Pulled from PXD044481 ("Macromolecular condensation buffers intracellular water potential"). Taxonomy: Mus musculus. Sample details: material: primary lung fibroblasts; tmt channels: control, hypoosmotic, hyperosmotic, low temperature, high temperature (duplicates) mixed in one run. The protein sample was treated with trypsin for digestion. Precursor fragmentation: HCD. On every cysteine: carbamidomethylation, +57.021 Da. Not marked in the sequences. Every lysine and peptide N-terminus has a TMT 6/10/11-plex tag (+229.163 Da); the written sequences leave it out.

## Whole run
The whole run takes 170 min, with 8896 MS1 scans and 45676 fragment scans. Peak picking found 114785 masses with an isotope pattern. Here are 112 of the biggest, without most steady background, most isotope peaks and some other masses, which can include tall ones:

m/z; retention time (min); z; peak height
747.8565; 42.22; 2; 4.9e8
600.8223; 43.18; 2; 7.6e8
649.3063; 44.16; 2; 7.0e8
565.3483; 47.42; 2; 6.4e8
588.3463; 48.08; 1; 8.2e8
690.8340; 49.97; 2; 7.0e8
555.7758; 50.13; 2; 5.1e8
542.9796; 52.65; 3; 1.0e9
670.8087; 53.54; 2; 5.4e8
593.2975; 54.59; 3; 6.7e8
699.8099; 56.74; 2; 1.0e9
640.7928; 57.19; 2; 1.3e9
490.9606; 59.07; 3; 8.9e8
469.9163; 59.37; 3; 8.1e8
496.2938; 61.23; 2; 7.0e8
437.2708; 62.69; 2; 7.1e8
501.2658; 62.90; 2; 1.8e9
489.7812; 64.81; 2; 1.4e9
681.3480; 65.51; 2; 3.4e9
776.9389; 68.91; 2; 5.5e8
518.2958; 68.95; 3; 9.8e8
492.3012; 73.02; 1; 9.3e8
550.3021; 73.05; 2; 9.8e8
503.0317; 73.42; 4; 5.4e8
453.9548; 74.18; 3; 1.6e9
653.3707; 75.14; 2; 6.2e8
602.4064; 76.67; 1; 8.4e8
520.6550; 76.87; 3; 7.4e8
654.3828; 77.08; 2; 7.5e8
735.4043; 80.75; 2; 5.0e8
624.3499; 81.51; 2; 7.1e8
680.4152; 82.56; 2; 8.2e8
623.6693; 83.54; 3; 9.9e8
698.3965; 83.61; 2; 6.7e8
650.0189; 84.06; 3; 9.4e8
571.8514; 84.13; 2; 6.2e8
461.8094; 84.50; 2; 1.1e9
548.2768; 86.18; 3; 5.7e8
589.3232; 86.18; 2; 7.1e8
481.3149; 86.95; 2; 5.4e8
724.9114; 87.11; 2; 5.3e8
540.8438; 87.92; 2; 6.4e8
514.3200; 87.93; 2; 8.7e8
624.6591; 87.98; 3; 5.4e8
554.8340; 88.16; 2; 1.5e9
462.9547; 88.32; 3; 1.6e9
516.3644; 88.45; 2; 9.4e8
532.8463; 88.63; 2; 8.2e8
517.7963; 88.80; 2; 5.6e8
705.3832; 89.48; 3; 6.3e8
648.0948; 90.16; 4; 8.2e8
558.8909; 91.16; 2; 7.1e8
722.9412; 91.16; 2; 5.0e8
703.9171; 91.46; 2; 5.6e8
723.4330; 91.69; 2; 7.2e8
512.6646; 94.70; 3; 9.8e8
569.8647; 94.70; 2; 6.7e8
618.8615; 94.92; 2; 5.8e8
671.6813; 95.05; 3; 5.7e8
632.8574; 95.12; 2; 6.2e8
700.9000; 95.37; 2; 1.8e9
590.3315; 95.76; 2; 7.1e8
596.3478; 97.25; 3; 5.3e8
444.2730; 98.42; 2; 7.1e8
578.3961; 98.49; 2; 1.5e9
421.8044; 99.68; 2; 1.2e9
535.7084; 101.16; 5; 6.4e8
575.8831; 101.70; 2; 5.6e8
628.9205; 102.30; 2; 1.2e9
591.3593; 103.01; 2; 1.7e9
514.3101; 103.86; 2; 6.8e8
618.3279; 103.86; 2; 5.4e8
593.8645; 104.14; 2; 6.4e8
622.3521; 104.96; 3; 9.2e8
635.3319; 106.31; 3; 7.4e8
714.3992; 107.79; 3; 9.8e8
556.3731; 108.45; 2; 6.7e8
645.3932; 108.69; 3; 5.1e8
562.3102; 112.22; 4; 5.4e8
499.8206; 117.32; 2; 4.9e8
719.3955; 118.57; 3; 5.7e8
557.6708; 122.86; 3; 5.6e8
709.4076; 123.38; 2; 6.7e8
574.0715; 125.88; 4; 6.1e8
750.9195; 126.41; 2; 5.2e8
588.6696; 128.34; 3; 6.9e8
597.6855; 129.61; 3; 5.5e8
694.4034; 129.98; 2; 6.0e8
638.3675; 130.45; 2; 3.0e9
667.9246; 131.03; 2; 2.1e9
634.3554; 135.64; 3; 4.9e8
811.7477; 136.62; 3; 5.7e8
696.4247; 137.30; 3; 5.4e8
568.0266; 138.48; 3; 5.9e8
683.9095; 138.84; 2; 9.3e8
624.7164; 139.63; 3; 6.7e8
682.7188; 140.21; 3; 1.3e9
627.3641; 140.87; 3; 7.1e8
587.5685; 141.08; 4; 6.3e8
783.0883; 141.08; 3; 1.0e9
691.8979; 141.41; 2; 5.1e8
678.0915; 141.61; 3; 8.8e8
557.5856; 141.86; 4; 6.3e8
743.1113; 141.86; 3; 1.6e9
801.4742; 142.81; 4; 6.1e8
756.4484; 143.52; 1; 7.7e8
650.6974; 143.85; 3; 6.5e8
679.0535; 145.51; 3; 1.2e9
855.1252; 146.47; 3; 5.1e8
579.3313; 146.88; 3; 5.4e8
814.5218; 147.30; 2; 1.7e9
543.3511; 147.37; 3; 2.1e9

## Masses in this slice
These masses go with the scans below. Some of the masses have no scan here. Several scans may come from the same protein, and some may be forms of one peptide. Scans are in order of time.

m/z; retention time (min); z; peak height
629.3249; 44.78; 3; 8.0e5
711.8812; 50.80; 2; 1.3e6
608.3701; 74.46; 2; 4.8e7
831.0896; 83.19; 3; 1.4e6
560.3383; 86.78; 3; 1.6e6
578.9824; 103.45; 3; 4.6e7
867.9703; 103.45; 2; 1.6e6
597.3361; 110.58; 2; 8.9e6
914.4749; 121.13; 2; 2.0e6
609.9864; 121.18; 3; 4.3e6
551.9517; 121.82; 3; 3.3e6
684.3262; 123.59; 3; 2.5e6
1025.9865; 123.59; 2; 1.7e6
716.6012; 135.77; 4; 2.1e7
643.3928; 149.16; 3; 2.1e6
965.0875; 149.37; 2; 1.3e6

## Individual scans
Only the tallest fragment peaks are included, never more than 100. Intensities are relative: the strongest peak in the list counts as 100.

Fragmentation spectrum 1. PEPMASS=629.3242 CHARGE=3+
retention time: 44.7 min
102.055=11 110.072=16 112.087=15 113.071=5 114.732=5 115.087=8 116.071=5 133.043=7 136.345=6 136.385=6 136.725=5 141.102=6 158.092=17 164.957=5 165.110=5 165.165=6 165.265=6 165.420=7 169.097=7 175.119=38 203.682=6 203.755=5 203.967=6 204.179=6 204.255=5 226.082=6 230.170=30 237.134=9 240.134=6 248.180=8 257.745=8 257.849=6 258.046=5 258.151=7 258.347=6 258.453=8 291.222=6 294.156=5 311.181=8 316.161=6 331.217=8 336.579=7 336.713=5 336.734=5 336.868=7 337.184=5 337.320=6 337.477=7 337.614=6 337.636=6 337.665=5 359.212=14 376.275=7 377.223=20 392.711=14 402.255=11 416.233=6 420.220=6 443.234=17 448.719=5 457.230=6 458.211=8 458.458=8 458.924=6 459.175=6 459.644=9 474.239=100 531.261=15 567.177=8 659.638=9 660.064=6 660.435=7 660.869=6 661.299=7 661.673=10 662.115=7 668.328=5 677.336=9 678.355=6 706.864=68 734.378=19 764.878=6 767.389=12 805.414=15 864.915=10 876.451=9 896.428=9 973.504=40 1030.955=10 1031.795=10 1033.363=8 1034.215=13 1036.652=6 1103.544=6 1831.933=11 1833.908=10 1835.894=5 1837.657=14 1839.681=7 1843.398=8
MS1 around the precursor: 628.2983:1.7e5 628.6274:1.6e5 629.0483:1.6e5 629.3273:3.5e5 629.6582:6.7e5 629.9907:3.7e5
Peptide matches:
1) EN[Deamidated]GPREPAAGGSLSGTR (near certain)
From: TBC1 domain family member 10A (Tbc1d10a, P58802)
Fragment matches:
175.119 → y_1+
420.220 → y_4+
734.378 → y_8+
805.414 → y_9+
876.451 → y_10+
973.504 → y_11+
678.355 → y_14++
706.864 → y_15++
359.212 → b_1+
474.239 → b_2+
531.261 → b_3+
392.711 → b_5++
457.230 → b_6++
677.336 → b_12++
158.092 → y_1-NH3+
316.161 → y_3-NH3+
767.389 → b_5-NH3+
896.428 → b_6-NH3+
448.719 → b_6-NH3++
668.328 → b_12-H2O++
331.217 → a_1+
141.102 → internal PA-CO
169.097 → internal PA
240.134 → internal PAA
311.181 → internal GPR
102.055 → immonium E
112.087 → immonium R-NH3
230.170 → whole tag

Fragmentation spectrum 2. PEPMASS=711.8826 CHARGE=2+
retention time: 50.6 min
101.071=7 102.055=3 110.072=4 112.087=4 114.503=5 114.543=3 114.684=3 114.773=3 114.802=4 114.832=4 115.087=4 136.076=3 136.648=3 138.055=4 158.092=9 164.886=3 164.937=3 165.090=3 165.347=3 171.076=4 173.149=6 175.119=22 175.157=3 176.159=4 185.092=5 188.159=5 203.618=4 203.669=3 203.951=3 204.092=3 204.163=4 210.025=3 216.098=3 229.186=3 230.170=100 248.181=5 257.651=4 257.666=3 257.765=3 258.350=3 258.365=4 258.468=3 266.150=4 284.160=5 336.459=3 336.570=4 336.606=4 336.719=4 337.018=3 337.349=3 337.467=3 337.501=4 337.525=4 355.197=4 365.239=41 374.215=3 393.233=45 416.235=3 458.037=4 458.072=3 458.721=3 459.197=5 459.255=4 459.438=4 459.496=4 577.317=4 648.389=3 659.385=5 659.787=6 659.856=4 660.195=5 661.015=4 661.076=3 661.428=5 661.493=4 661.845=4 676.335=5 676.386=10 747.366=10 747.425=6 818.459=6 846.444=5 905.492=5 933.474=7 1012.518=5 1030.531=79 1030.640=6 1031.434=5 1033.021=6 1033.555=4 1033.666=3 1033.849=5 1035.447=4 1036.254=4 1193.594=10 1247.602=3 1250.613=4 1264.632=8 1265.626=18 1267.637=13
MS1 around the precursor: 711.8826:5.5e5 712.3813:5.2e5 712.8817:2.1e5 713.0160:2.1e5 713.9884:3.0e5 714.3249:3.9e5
Peptide matches:
1) YPSVAASQQSR (near certain)
From: Paxillin (Pxn, A0A1D5RMM8)
Fragment matches:
175.119 → y_1+
676.335 → y_6+
747.366 → y_7+
846.444 → y_8+
933.474 → y_9+
1030.531 → y_10+
393.233 → b_1+
577.317 → b_3+
676.386 → b_4+
747.425 → b_5+
818.459 → b_6+
905.492 → b_7+
1033.555 → b_8+
158.092 → y_1-NH3+
1012.518 → y_10-H2O+
365.239 → a_1+
648.389 → a_4+
266.150 → internal PSV-H2O
284.160 → internal PSV
355.197 → internal PSVA
101.071 → immonium Q
112.087 → immonium R-NH3
136.076 → immonium Y
230.170 → whole tag

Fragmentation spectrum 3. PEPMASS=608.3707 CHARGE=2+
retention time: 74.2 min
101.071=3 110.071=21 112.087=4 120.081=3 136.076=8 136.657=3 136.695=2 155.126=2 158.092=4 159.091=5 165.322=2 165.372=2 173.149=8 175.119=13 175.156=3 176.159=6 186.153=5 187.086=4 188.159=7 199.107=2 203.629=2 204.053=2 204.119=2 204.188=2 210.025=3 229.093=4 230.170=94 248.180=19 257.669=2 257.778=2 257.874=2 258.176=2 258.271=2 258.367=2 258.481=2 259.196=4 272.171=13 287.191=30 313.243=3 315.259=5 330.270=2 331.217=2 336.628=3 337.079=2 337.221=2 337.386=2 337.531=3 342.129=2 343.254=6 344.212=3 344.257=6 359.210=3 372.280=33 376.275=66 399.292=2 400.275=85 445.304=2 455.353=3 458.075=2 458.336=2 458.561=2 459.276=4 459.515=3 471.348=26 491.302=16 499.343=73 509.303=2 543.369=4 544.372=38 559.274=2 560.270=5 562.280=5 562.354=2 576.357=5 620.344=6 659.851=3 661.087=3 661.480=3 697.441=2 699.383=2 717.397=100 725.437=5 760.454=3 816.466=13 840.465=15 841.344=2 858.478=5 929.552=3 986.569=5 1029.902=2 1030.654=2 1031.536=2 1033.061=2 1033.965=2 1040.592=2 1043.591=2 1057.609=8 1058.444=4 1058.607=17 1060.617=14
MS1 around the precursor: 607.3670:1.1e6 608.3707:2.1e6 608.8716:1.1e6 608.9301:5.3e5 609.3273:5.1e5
Peptide matches:
1) GLVPEDK (near certain)
From: Ubiquitin domain-containing protein UBFD1 (Ubfd1, Q78JW9)
Fragment matches:
376.275 → y_1+
491.302 → y_2+
620.344 → y_3+
717.397 → y_4+
816.466 → y_5+
929.552 → y_6+
287.191 → b_1+
400.275 → b_2+
499.343 → b_3+
725.437 → b_5+
840.465 → b_6+
699.383 → y_4-H2O+
259.196 → a_1+
372.280 → a_2+
471.348 → a_3+
697.441 → a_5+
342.129 → internal PED
230.170 → whole tag

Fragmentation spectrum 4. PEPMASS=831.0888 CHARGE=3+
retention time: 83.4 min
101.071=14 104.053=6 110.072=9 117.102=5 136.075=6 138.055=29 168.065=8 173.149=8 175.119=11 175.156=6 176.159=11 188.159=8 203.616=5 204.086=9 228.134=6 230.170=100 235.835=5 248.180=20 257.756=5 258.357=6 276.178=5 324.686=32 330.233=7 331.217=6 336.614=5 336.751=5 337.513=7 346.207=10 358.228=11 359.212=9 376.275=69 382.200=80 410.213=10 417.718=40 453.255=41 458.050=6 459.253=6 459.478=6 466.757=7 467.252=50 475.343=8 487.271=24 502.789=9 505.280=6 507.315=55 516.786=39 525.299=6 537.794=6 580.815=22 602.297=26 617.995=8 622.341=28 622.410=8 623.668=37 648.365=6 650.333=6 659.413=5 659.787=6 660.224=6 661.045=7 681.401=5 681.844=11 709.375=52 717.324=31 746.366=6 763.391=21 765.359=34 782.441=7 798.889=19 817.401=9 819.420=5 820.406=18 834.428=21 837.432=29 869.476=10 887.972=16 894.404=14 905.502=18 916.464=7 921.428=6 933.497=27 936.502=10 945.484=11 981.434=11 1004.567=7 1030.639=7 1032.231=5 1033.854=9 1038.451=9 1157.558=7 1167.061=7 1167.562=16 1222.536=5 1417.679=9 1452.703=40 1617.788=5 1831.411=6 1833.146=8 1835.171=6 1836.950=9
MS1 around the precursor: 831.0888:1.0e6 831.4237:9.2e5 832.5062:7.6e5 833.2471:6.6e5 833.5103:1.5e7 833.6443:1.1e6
Peptide matches:
1) EQN[Deamidated]DKPYCQSCFVK (near certain)
From: Paxillin (Pxn, A0A1D5RMM8)
Fragment matches:
376.275 → y_1+
475.343 → y_2+
622.410 → y_3+
782.441 → y_4+
869.476 → y_5+
1157.558 → y_7+
1417.679 → y_9+
887.972 → y_10++
945.484 → y_11++
359.212 → b_1+
487.271 → b_2+
602.297 → b_3+
717.324 → b_4+
537.794 → b_5++
331.217 → a_1+
101.071 → immonium Q
136.075 → immonium Y
230.170 → whole tag

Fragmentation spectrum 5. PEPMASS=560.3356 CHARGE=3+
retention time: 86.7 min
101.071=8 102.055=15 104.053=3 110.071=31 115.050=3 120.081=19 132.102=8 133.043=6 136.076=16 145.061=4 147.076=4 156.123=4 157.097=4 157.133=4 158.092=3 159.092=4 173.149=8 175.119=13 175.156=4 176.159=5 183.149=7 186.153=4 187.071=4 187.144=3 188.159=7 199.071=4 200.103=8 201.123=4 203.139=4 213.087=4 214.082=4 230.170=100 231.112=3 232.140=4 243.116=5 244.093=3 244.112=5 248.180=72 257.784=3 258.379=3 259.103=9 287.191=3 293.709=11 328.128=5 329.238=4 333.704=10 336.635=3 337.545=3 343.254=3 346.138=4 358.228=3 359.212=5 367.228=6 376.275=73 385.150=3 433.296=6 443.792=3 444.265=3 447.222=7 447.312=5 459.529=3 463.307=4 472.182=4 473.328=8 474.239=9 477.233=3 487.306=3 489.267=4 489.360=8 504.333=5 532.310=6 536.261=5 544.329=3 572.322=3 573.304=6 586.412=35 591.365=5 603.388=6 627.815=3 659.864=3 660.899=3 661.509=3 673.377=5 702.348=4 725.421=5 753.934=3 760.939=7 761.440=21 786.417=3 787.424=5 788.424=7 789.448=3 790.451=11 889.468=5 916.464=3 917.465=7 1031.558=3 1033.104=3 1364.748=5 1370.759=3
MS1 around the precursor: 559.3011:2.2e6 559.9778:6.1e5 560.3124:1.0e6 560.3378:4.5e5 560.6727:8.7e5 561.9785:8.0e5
Peptide matches:
1) EDVEMLKK (toss-up)
From: Replication termination factor 2 (Rtf2, Q99K95), if the peptide is right
Fragment matches:
376.275 → y_1+
603.388 → y_6++
660.899 → y_7++
359.212 → b_1+
474.239 → b_2+
573.304 → b_3+
702.348 → b_4+
102.055 → immonium E
104.053 → immonium M
230.170 → whole tag

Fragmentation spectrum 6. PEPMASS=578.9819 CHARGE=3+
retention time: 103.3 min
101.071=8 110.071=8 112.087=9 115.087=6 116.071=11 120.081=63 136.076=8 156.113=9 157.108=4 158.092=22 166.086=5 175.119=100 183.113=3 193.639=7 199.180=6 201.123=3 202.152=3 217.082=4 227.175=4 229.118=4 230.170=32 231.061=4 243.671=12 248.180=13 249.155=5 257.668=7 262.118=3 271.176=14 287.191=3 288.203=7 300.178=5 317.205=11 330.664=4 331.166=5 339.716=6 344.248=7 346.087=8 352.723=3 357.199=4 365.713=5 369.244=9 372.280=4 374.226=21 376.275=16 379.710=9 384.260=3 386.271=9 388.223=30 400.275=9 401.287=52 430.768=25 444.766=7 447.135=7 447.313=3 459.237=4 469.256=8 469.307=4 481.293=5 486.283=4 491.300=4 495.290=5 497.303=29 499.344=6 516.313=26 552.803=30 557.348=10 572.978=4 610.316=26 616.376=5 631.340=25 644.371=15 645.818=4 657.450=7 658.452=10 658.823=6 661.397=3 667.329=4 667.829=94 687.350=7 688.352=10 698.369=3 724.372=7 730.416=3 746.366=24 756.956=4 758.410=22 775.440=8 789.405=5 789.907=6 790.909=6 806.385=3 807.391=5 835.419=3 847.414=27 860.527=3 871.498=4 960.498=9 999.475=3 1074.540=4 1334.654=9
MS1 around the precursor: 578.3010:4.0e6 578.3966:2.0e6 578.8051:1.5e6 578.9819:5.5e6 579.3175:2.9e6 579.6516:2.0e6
Peptide matches:
1) RQFNLTDDDLLR (near certain)
From: 1,4-alpha-glucan-branching enzyme (Gbe1, Q9D6Y9)
Fragment matches:
175.119 → y_1+
288.203 → y_2+
401.287 → y_3+
516.313 → y_4+
631.340 → y_5+
746.366 → y_6+
847.414 → y_7+
960.498 → y_8+
1074.540 → y_9+
386.271 → b_1+
193.639 → b_1++
257.668 → b_2++
661.397 → b_3+
775.440 → b_4+
388.223 → b_4++
444.766 → b_5++
495.290 → b_6++
552.803 → b_7++
610.316 → b_8++
1334.654 → b_9+
667.829 → b_9++
724.372 → b_10++
157.108 → y_1-H2O+
158.092 → y_1-NH3+
271.176 → y_2-NH3+
384.260 → y_3-NH3+
497.303 → b_2-NH3+
249.155 → b_2-NH3++
644.371 → b_3-NH3+
758.410 → b_4-NH3+
379.710 → b_4-NH3++
871.498 → b_5-NH3+
486.283 → b_6-H2O++
658.823 → b_9-H2O++
572.978 → parent-H2O+++
199.180 → internal LL-CO
201.123 → internal DL-CO
217.082 → internal TD
227.175 → internal LL
229.118 → internal DL
231.061 → internal DD
262.118 → internal FN
346.087 → internal DDD
447.135 → internal TDDD
101.071 → immonium Q
112.087 → immonium R-NH3
120.081 → immonium F
230.170 → whole tag

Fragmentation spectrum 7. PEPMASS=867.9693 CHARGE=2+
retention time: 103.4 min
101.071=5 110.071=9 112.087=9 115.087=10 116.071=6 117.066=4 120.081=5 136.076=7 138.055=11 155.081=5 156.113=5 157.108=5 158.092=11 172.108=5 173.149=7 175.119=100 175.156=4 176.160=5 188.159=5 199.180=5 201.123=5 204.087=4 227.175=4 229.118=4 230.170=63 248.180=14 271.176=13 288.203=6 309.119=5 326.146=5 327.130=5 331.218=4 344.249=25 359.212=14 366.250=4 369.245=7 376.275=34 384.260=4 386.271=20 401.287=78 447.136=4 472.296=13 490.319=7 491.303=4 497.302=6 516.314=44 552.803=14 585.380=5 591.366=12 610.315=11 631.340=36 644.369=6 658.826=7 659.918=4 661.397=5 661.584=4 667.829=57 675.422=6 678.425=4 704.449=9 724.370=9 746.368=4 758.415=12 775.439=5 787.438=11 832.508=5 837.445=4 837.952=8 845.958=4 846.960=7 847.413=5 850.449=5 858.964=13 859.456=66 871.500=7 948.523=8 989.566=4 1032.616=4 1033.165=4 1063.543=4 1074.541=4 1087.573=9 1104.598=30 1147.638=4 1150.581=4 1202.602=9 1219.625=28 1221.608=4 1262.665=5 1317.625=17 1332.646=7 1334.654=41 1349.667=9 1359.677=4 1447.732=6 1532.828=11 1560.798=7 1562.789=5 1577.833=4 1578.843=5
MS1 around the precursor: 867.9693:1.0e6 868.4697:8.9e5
The same neutral mass as scan 6, in a different charge state and at about the same time. The peaks in common include that scan's y_1+, y_2+, y_3+, y_4+, y_5+, y_6+, y_7+ and y_9+.
Peptide matches:
1) RQFNLTDDDLLR (near certain)
From: 1,4-alpha-glucan-branching enzyme (Gbe1, Q9D6Y9)
Fragment matches:
175.119 → y_1+
288.203 → y_2+
401.287 → y_3+
516.314 → y_4+
631.340 → y_5+
746.368 → y_6+
847.413 → y_7+
1074.541 → y_9+
1221.608 → y_10+
1349.667 → y_11+
386.271 → b_1+
661.397 → b_3+
775.439 → b_4+
989.566 → b_6+
1104.598 → b_7+
552.803 → b_7++
1219.625 → b_8+
610.315 → b_8++
1334.654 → b_9+
667.829 → b_9++
1447.732 → b_10+
724.370 → b_10++
157.108 → y_1-H2O+
158.092 → y_1-NH3+
271.176 → y_2-NH3+
384.260 → y_3-NH3+
1332.646 → y_11-NH3+
497.302 → b_2-NH3+
644.369 → b_3-NH3+
758.415 → b_4-NH3+
871.500 → b_5-NH3+
1087.573 → b_7-NH3+
1202.602 → b_8-NH3+
1317.625 → b_9-NH3+
658.826 → b_9-H2O++
858.964 → parent-H2O++
859.456 → parent-NH3++
199.180 → internal LL-CO
201.123 → internal DL-CO
227.175 → internal LL
229.118 → internal DL
447.136 → internal TDDD
101.071 → immonium Q
112.087 → immonium R-NH3
120.081 → immonium F
230.170 → whole tag

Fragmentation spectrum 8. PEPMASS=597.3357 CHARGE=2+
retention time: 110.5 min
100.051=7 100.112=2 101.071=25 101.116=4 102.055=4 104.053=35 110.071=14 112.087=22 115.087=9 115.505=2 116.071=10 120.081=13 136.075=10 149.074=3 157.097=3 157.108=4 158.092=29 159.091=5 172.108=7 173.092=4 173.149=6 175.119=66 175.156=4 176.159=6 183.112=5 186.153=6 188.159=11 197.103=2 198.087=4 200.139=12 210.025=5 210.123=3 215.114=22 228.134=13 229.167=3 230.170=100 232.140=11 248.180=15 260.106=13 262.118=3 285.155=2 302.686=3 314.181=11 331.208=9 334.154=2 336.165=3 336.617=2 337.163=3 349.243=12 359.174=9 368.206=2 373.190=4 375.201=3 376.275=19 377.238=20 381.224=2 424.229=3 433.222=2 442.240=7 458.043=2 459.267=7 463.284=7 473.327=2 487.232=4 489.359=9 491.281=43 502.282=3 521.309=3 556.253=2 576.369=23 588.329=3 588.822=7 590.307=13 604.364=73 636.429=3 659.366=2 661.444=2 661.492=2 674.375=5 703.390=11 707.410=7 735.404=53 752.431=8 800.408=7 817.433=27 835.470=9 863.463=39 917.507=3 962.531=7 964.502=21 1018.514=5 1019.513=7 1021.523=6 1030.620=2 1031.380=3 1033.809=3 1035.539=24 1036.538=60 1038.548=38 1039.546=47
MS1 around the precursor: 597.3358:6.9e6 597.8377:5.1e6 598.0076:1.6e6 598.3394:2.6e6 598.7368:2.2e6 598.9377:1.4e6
Peptide matches:
1) FNLMQVGR (near certain)
From: GTPase-activating protein and VPS9 domain-containing protein 1 (Gapvd1, Q6PAR5)
Fragment matches:
175.119 → y_1+
232.140 → y_2+
331.208 → y_3+
459.267 → y_4+
590.307 → y_5+
703.390 → y_6+
817.433 → y_7+
377.238 → b_1+
491.281 → b_2+
604.364 → b_3+
735.404 → b_4+
863.463 → b_5+
962.531 → b_6+
157.108 → y_1-H2O+
158.092 → y_1-NH3+
215.114 → y_2-NH3+
314.181 → y_3-NH3+
442.240 → y_4-NH3+
800.408 → y_7-NH3+
349.243 → a_1+
463.284 → a_2+
576.369 → a_3+
707.410 → a_4+
835.470 → a_5+
588.329 → parent-H2O++
588.822 → parent-NH3++
157.097 → internal VG
200.139 → internal NL-CO
228.134 → internal NL
260.106 → internal MQ
285.155 → internal QVG
359.174 → internal NLM
373.190 → internal LMQ
487.232 → internal NLMQ
101.071 → immonium Q
104.053 → immonium M
112.087 → immonium R-NH3
120.081 → immonium F
230.170 → whole tag

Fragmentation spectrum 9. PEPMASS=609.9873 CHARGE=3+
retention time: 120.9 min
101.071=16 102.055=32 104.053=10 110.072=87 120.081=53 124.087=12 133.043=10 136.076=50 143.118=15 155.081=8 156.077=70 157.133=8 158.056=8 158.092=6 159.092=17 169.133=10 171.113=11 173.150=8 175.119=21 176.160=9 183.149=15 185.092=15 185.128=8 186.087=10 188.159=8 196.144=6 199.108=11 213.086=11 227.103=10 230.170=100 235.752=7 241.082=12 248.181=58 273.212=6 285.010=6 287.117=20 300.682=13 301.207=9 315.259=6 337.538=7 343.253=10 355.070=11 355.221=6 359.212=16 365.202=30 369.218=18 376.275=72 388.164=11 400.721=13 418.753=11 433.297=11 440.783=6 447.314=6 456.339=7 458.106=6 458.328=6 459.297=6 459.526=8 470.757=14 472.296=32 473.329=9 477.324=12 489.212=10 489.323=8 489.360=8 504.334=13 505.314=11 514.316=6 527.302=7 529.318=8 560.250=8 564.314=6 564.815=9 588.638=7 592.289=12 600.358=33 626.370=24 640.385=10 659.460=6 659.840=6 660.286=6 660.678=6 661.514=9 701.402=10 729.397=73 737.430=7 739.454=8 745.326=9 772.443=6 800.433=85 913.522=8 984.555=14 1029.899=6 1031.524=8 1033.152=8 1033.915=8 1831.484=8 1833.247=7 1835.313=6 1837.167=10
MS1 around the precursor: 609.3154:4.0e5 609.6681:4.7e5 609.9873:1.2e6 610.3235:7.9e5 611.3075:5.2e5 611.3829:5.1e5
Peptide matches:
1) EIQEAIAVANATTMH (near certain)
From: Transcriptional regulator QRICH1 (Qrich1, Q3UA37)
Fragment matches:
156.077 → y_1+
287.117 → y_2+
388.164 → y_3+
489.212 → y_4+
560.250 → y_5+
745.326 → y_7+
359.212 → b_1+
472.296 → b_2+
600.358 → b_3+
729.397 → b_4+
800.433 → b_5+
913.522 → b_6+
984.555 → b_7+
701.402 → a_4+
772.443 → a_5+
101.071 → immonium Q
102.055 → immonium E
104.053 → immonium M
110.072 → immonium H
230.170 → whole tag

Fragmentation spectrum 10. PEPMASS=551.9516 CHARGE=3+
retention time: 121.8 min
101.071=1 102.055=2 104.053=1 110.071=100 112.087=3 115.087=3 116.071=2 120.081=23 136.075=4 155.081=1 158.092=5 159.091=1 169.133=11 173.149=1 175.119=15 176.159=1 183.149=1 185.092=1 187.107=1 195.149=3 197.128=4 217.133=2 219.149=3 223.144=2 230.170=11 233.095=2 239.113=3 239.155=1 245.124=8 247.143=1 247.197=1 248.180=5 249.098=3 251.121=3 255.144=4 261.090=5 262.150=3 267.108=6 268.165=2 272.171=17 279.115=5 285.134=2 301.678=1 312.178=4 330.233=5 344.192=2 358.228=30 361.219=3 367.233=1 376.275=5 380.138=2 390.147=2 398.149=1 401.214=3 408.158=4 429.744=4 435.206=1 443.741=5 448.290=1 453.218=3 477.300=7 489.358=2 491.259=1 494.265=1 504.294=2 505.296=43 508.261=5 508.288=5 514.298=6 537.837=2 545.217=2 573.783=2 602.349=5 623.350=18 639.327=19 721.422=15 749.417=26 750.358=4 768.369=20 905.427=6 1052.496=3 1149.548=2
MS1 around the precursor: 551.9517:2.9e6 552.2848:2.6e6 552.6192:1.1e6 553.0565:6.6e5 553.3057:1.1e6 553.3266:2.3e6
Peptide matches:
1) QFPFHEMFVSR (near certain)
From: TBC1 domain family member 10A (Tbc1d10a, P58802)
Fragment matches:
175.119 → y_1+
262.150 → y_2+
361.219 → y_3+
508.288 → y_4+
639.327 → y_5+
768.369 → y_6+
905.427 → y_7+
453.218 → y_7++
1052.496 → y_8+
1149.548 → y_9+
358.228 → b_1+
505.296 → b_2+
602.349 → b_3+
749.417 → b_4+
443.741 → b_5++
508.261 → b_6++
573.783 → b_7++
158.092 → y_1-NH3+
245.124 → y_2-NH3+
344.192 → y_3-NH3+
491.259 → y_4-NH3+
750.358 → y_6-H2O+
330.233 → a_1+
477.300 → a_2+
721.422 → a_4+
187.107 → internal VS
219.149 → internal FV-CO
233.095 → internal EM-CO
239.113 → internal HE-CO
247.143 → internal FV
249.098 → internal HE-H2O
251.121 → internal MF-CO
261.090 → internal EM
267.108 → internal HE
279.115 → internal MF
285.134 → internal FH
380.138 → internal HEM-H2O
390.147 → internal EMF-H2O
398.149 → internal HEM
408.158 → internal EMF
545.217 → internal FHEM
101.071 → immonium Q
102.055 → immonium E
104.053 → immonium M
110.071 → immonium H
112.087 → immonium R-NH3
120.081 → immonium F
230.170 → whole tag

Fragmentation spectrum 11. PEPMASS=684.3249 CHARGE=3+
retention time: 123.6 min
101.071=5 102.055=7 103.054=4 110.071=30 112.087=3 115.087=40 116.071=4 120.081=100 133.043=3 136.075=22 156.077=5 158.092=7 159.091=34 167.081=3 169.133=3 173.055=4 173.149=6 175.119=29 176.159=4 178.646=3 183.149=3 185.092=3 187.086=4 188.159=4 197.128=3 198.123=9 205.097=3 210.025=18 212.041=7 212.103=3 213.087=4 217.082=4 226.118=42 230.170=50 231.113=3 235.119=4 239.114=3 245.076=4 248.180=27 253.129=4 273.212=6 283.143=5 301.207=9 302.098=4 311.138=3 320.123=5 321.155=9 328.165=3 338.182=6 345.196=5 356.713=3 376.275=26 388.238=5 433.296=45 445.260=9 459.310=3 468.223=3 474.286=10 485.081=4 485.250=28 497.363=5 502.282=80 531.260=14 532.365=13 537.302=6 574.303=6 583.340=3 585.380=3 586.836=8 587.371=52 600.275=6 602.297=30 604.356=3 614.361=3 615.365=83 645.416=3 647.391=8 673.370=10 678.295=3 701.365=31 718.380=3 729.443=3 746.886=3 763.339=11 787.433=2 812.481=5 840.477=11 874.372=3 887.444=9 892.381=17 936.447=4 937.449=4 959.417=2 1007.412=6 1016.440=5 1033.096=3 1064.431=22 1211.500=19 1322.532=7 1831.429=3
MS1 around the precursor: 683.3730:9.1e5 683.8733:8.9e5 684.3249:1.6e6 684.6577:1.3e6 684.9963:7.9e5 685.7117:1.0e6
Peptide matches:
1) ASGGLPQFGDEYDFYR (near certain)
From: Exosome complex component 10 (Exosc10, P56960)
Fragment matches:
175.119 → y_1+
338.182 → y_2+
485.250 → y_3+
600.275 → y_4+
763.339 → y_5+
892.381 → y_6+
1007.412 → y_7+
1064.431 → y_8+
1211.500 → y_9+
301.207 → b_1+
388.238 → b_2+
445.260 → b_3+
502.282 → b_4+
615.365 → b_5+
840.477 → b_7+
158.092 → y_1-NH3+
321.155 → y_2-NH3+
468.223 → y_3-NH3+
874.372 → y_6-H2O+
1322.532 → y_10-NH3+
273.212 → a_1+
474.286 → a_4+
587.371 → a_5+
812.481 → a_7+
173.055 → internal GD
198.123 → internal PQ-CO
205.097 → internal FG
217.082 → internal DE-CO
226.118 → internal PQ
245.076 → internal DE
283.143 → internal FY-CO
302.098 → internal GDE
311.138 → internal FY
320.123 → internal FGD
101.071 → immonium Q
102.055 → immonium E
112.087 → immonium R-NH3
120.081 → immonium F
136.075 → immonium Y
230.170 → whole tag

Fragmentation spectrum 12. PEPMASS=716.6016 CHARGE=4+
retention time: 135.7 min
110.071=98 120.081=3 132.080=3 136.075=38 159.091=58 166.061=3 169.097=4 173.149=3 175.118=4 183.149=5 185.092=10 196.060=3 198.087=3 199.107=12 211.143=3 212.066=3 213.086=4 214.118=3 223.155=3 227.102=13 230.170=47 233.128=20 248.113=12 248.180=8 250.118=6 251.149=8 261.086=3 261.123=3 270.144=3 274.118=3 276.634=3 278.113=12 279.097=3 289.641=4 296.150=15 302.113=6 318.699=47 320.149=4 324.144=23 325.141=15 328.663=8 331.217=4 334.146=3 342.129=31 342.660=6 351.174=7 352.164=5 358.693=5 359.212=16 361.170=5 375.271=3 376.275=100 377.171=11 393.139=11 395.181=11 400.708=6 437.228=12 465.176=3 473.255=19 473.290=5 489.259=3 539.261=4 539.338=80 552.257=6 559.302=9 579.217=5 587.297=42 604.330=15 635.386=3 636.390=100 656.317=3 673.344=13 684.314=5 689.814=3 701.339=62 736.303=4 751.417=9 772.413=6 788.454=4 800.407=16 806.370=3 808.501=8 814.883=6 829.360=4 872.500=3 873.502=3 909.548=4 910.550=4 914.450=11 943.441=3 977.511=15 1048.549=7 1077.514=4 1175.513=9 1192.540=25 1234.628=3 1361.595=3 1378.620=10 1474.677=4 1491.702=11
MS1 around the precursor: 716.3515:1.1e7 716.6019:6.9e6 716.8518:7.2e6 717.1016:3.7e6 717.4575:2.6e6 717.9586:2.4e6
Peptide matches:
1) ENNNVNYDWIHWAPEDPYK at M+1 (near certain)
From: 1,4-alpha-glucan-branching enzyme (Gbe1, Q9D6Y9)
Fragment matches:
376.275 → y_1+
539.338 → y_2+
636.390 → y_3+
318.699 → y_3++
751.417 → y_4+
977.511 → y_6+
489.259 → y_6++
1048.549 → y_7+
1234.628 → y_8+
359.212 → b_1+
473.255 → b_2+
587.297 → b_3+
701.339 → b_4+
800.407 → b_5+
914.450 → b_6+
1077.514 → b_7+
1192.540 → b_8+
1378.620 → b_9+
1491.702 → b_10+
814.883 → b_11++
943.441 → b_13++
684.314 → b_4-NH3+
1175.513 → b_8-NH3+
1361.595 → b_9-NH3+
1474.677 → b_10-NH3+
806.370 → b_11-NH3++
331.217 → a_1+
559.302 → a_3+
673.344 → a_4+
772.413 → a_5+
169.097 → internal AP
185.092 → internal DP-CO
199.107 → internal PE-CO
213.086 → internal DP
214.118 → internal NV
223.155 → internal IH-CO
227.102 → internal PE
233.128 → internal PY-CO
250.118 → internal NY-CO
251.149 → internal IH
261.123 → internal PY
274.118 → internal DW-CO
278.113 → internal NY
279.097 → internal YD
296.150 → internal HW-CO
302.113 → internal DW
324.144 → internal HW
342.129 → internal PED
393.139 → internal NYD
395.181 → internal HWA
437.228 → internal WIH
465.176 → internal YDW
552.257 → internal DWIH
579.217 → internal NYDW
110.071 → immonium H
136.075 → immonium Y
159.091 → immonium W
230.170 → whole tag

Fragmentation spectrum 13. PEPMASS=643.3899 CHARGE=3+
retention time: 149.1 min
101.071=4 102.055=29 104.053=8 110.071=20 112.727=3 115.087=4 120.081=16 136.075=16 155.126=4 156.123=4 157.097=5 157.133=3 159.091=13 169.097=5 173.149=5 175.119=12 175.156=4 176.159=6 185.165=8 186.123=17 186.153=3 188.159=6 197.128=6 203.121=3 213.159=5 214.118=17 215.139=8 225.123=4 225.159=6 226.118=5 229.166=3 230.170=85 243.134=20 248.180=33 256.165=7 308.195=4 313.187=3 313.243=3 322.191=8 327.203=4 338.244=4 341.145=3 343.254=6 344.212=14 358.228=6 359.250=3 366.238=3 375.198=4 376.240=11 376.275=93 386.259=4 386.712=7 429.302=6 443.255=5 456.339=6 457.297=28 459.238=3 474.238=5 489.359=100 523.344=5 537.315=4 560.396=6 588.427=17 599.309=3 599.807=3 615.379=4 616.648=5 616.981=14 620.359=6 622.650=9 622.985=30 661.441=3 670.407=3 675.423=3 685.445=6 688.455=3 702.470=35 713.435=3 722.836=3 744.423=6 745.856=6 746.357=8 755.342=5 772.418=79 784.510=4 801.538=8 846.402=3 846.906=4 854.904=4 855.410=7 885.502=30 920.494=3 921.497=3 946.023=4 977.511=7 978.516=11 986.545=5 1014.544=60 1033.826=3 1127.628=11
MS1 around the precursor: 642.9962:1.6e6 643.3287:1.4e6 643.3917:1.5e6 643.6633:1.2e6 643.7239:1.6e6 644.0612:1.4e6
Peptide matches:
1) NLWELELVNVLK (near certain)
From: Ankyrin repeat and SAM domain-containing protein 1A (Anks1a, P59672)
Fragment matches:
376.275 → y_1+
489.359 → y_2+
588.427 → y_3+
702.470 → y_4+
801.538 → y_5+
344.212 → b_1+
457.297 → b_2+
772.418 → b_4+
885.502 → b_5+
1014.544 → b_6+
1127.628 → b_7+
359.250 → y_1-NH3+
685.445 → y_4-NH3+
784.510 → y_5-NH3+
429.302 → a_2+
615.379 → a_3+
744.423 → a_4+
986.545 → a_6+
185.165 → internal LV-CO
186.123 → internal VN-CO
213.159 → internal LV
214.118 → internal VN
215.139 → internal EL-CO
225.123 → internal EL-H2O
243.134 → internal EL
313.187 → internal VNV
327.203 → internal LVN
102.055 → immonium E
159.091 → immonium W
230.170 → whole tag

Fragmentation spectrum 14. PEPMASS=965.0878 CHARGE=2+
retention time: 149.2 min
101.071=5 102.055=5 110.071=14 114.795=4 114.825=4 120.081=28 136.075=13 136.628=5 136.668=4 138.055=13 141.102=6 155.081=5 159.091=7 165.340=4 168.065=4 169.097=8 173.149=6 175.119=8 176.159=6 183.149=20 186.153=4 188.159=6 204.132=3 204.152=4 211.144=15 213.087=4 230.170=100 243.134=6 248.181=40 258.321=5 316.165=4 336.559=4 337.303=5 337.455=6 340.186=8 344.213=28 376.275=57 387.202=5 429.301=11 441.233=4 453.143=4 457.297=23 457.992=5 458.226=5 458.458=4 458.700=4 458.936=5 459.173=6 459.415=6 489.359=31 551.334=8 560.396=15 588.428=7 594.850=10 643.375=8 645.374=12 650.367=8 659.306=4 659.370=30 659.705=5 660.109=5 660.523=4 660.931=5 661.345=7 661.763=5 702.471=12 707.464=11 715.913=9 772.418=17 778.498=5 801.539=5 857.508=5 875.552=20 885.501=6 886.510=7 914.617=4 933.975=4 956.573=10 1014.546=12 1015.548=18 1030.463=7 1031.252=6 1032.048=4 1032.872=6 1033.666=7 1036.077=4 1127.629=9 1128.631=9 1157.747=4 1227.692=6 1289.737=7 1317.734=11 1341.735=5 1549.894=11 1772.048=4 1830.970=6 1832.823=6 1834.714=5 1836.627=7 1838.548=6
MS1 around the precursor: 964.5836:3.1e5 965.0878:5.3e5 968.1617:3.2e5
Peptide matches:
1) NLWELELVNVLK at M+1 (near certain)
From: Ankyrin repeat and SAM domain-containing protein 1A (Anks1a, P59672)
Fragment matches:
376.275 → y_1+
489.359 → y_2+
588.428 → y_3+
702.471 → y_4+
801.539 → y_5+
914.617 → y_6+
344.213 → b_1+
457.297 → b_2+
643.375 → b_3+
772.418 → b_4+
885.501 → b_5+
1014.546 → b_6+
1127.629 → b_7+
429.301 → a_2+
857.508 → a_5+
102.055 → immonium E
159.091 → immonium W
230.170 → whole tag
886.510 → b_5+ isotope
1015.548 → b_6+ isotope
1128.631 → b_7+ isotope

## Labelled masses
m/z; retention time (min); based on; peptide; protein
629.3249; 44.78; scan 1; EN[Deamidated]GPREPAAGGSLSGTR; Tbc1d10a
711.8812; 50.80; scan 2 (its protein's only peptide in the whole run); YPSVAASQQSR; Pxn (rests on one peptide)
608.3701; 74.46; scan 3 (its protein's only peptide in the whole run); GLVPEDK; Ubfd1 (rests on one peptide)
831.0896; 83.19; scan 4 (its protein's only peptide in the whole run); EQN[Deamidated]DKPYCQSCFVK; Pxn (rests on one peptide)
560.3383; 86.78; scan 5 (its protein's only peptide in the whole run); EDVEMLKK (only a guess); Rtf2, if the peptide is right (rests on one peptide)
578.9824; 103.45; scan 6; RQFNLTDDDLLR; Gbe1
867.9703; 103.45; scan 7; RQFNLTDDDLLR; Gbe1
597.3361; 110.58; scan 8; FNLMQVGR; Gapvd1
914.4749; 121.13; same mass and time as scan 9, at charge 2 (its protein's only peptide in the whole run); EIQEAIAVANATTMH; Qrich1 (rests on one peptide)
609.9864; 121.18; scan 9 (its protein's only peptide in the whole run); EIQEAIAVANATTMH; Qrich1 (rests on one peptide)
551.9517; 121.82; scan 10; QFPFHEMFVSR; Tbc1d10a
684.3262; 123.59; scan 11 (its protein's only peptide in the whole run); ASGGLPQFGDEYDFYR; Exosc10 (rests on one peptide)
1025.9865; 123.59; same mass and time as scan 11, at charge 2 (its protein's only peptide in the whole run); ASGGLPQFGDEYDFYR; Exosc10 (rests on one peptide)
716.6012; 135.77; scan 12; ENNNVNYDWIHWAPEDPYK at M+1; Gbe1
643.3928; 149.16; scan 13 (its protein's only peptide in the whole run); NLWELELVNVLK; Anks1a (rests on one peptide)
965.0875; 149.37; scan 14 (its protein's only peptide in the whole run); NLWELELVNVLK at M+1; Anks1a (rests on one peptide)

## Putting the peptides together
- Scans 1 and 10: 2 peptides of TBC1 domain family member 10A (Tbc1d10a, P58802). These scans cover residues 7-23 and 161-171 of its 500 residues.
- Scans 2 and 4: 2 peptides of Paxillin (Pxn, A0A1D5RMM8). These scans cover residues 356-366 and 1046-1059 of its 1062 residues.
- Scans 6, 7 and 12: 2 peptides of 1,4-alpha-glucan-branching enzyme (Gbe1, Q9D6Y9). These scans cover residues 167-185 and 565-576 of its 702 residues.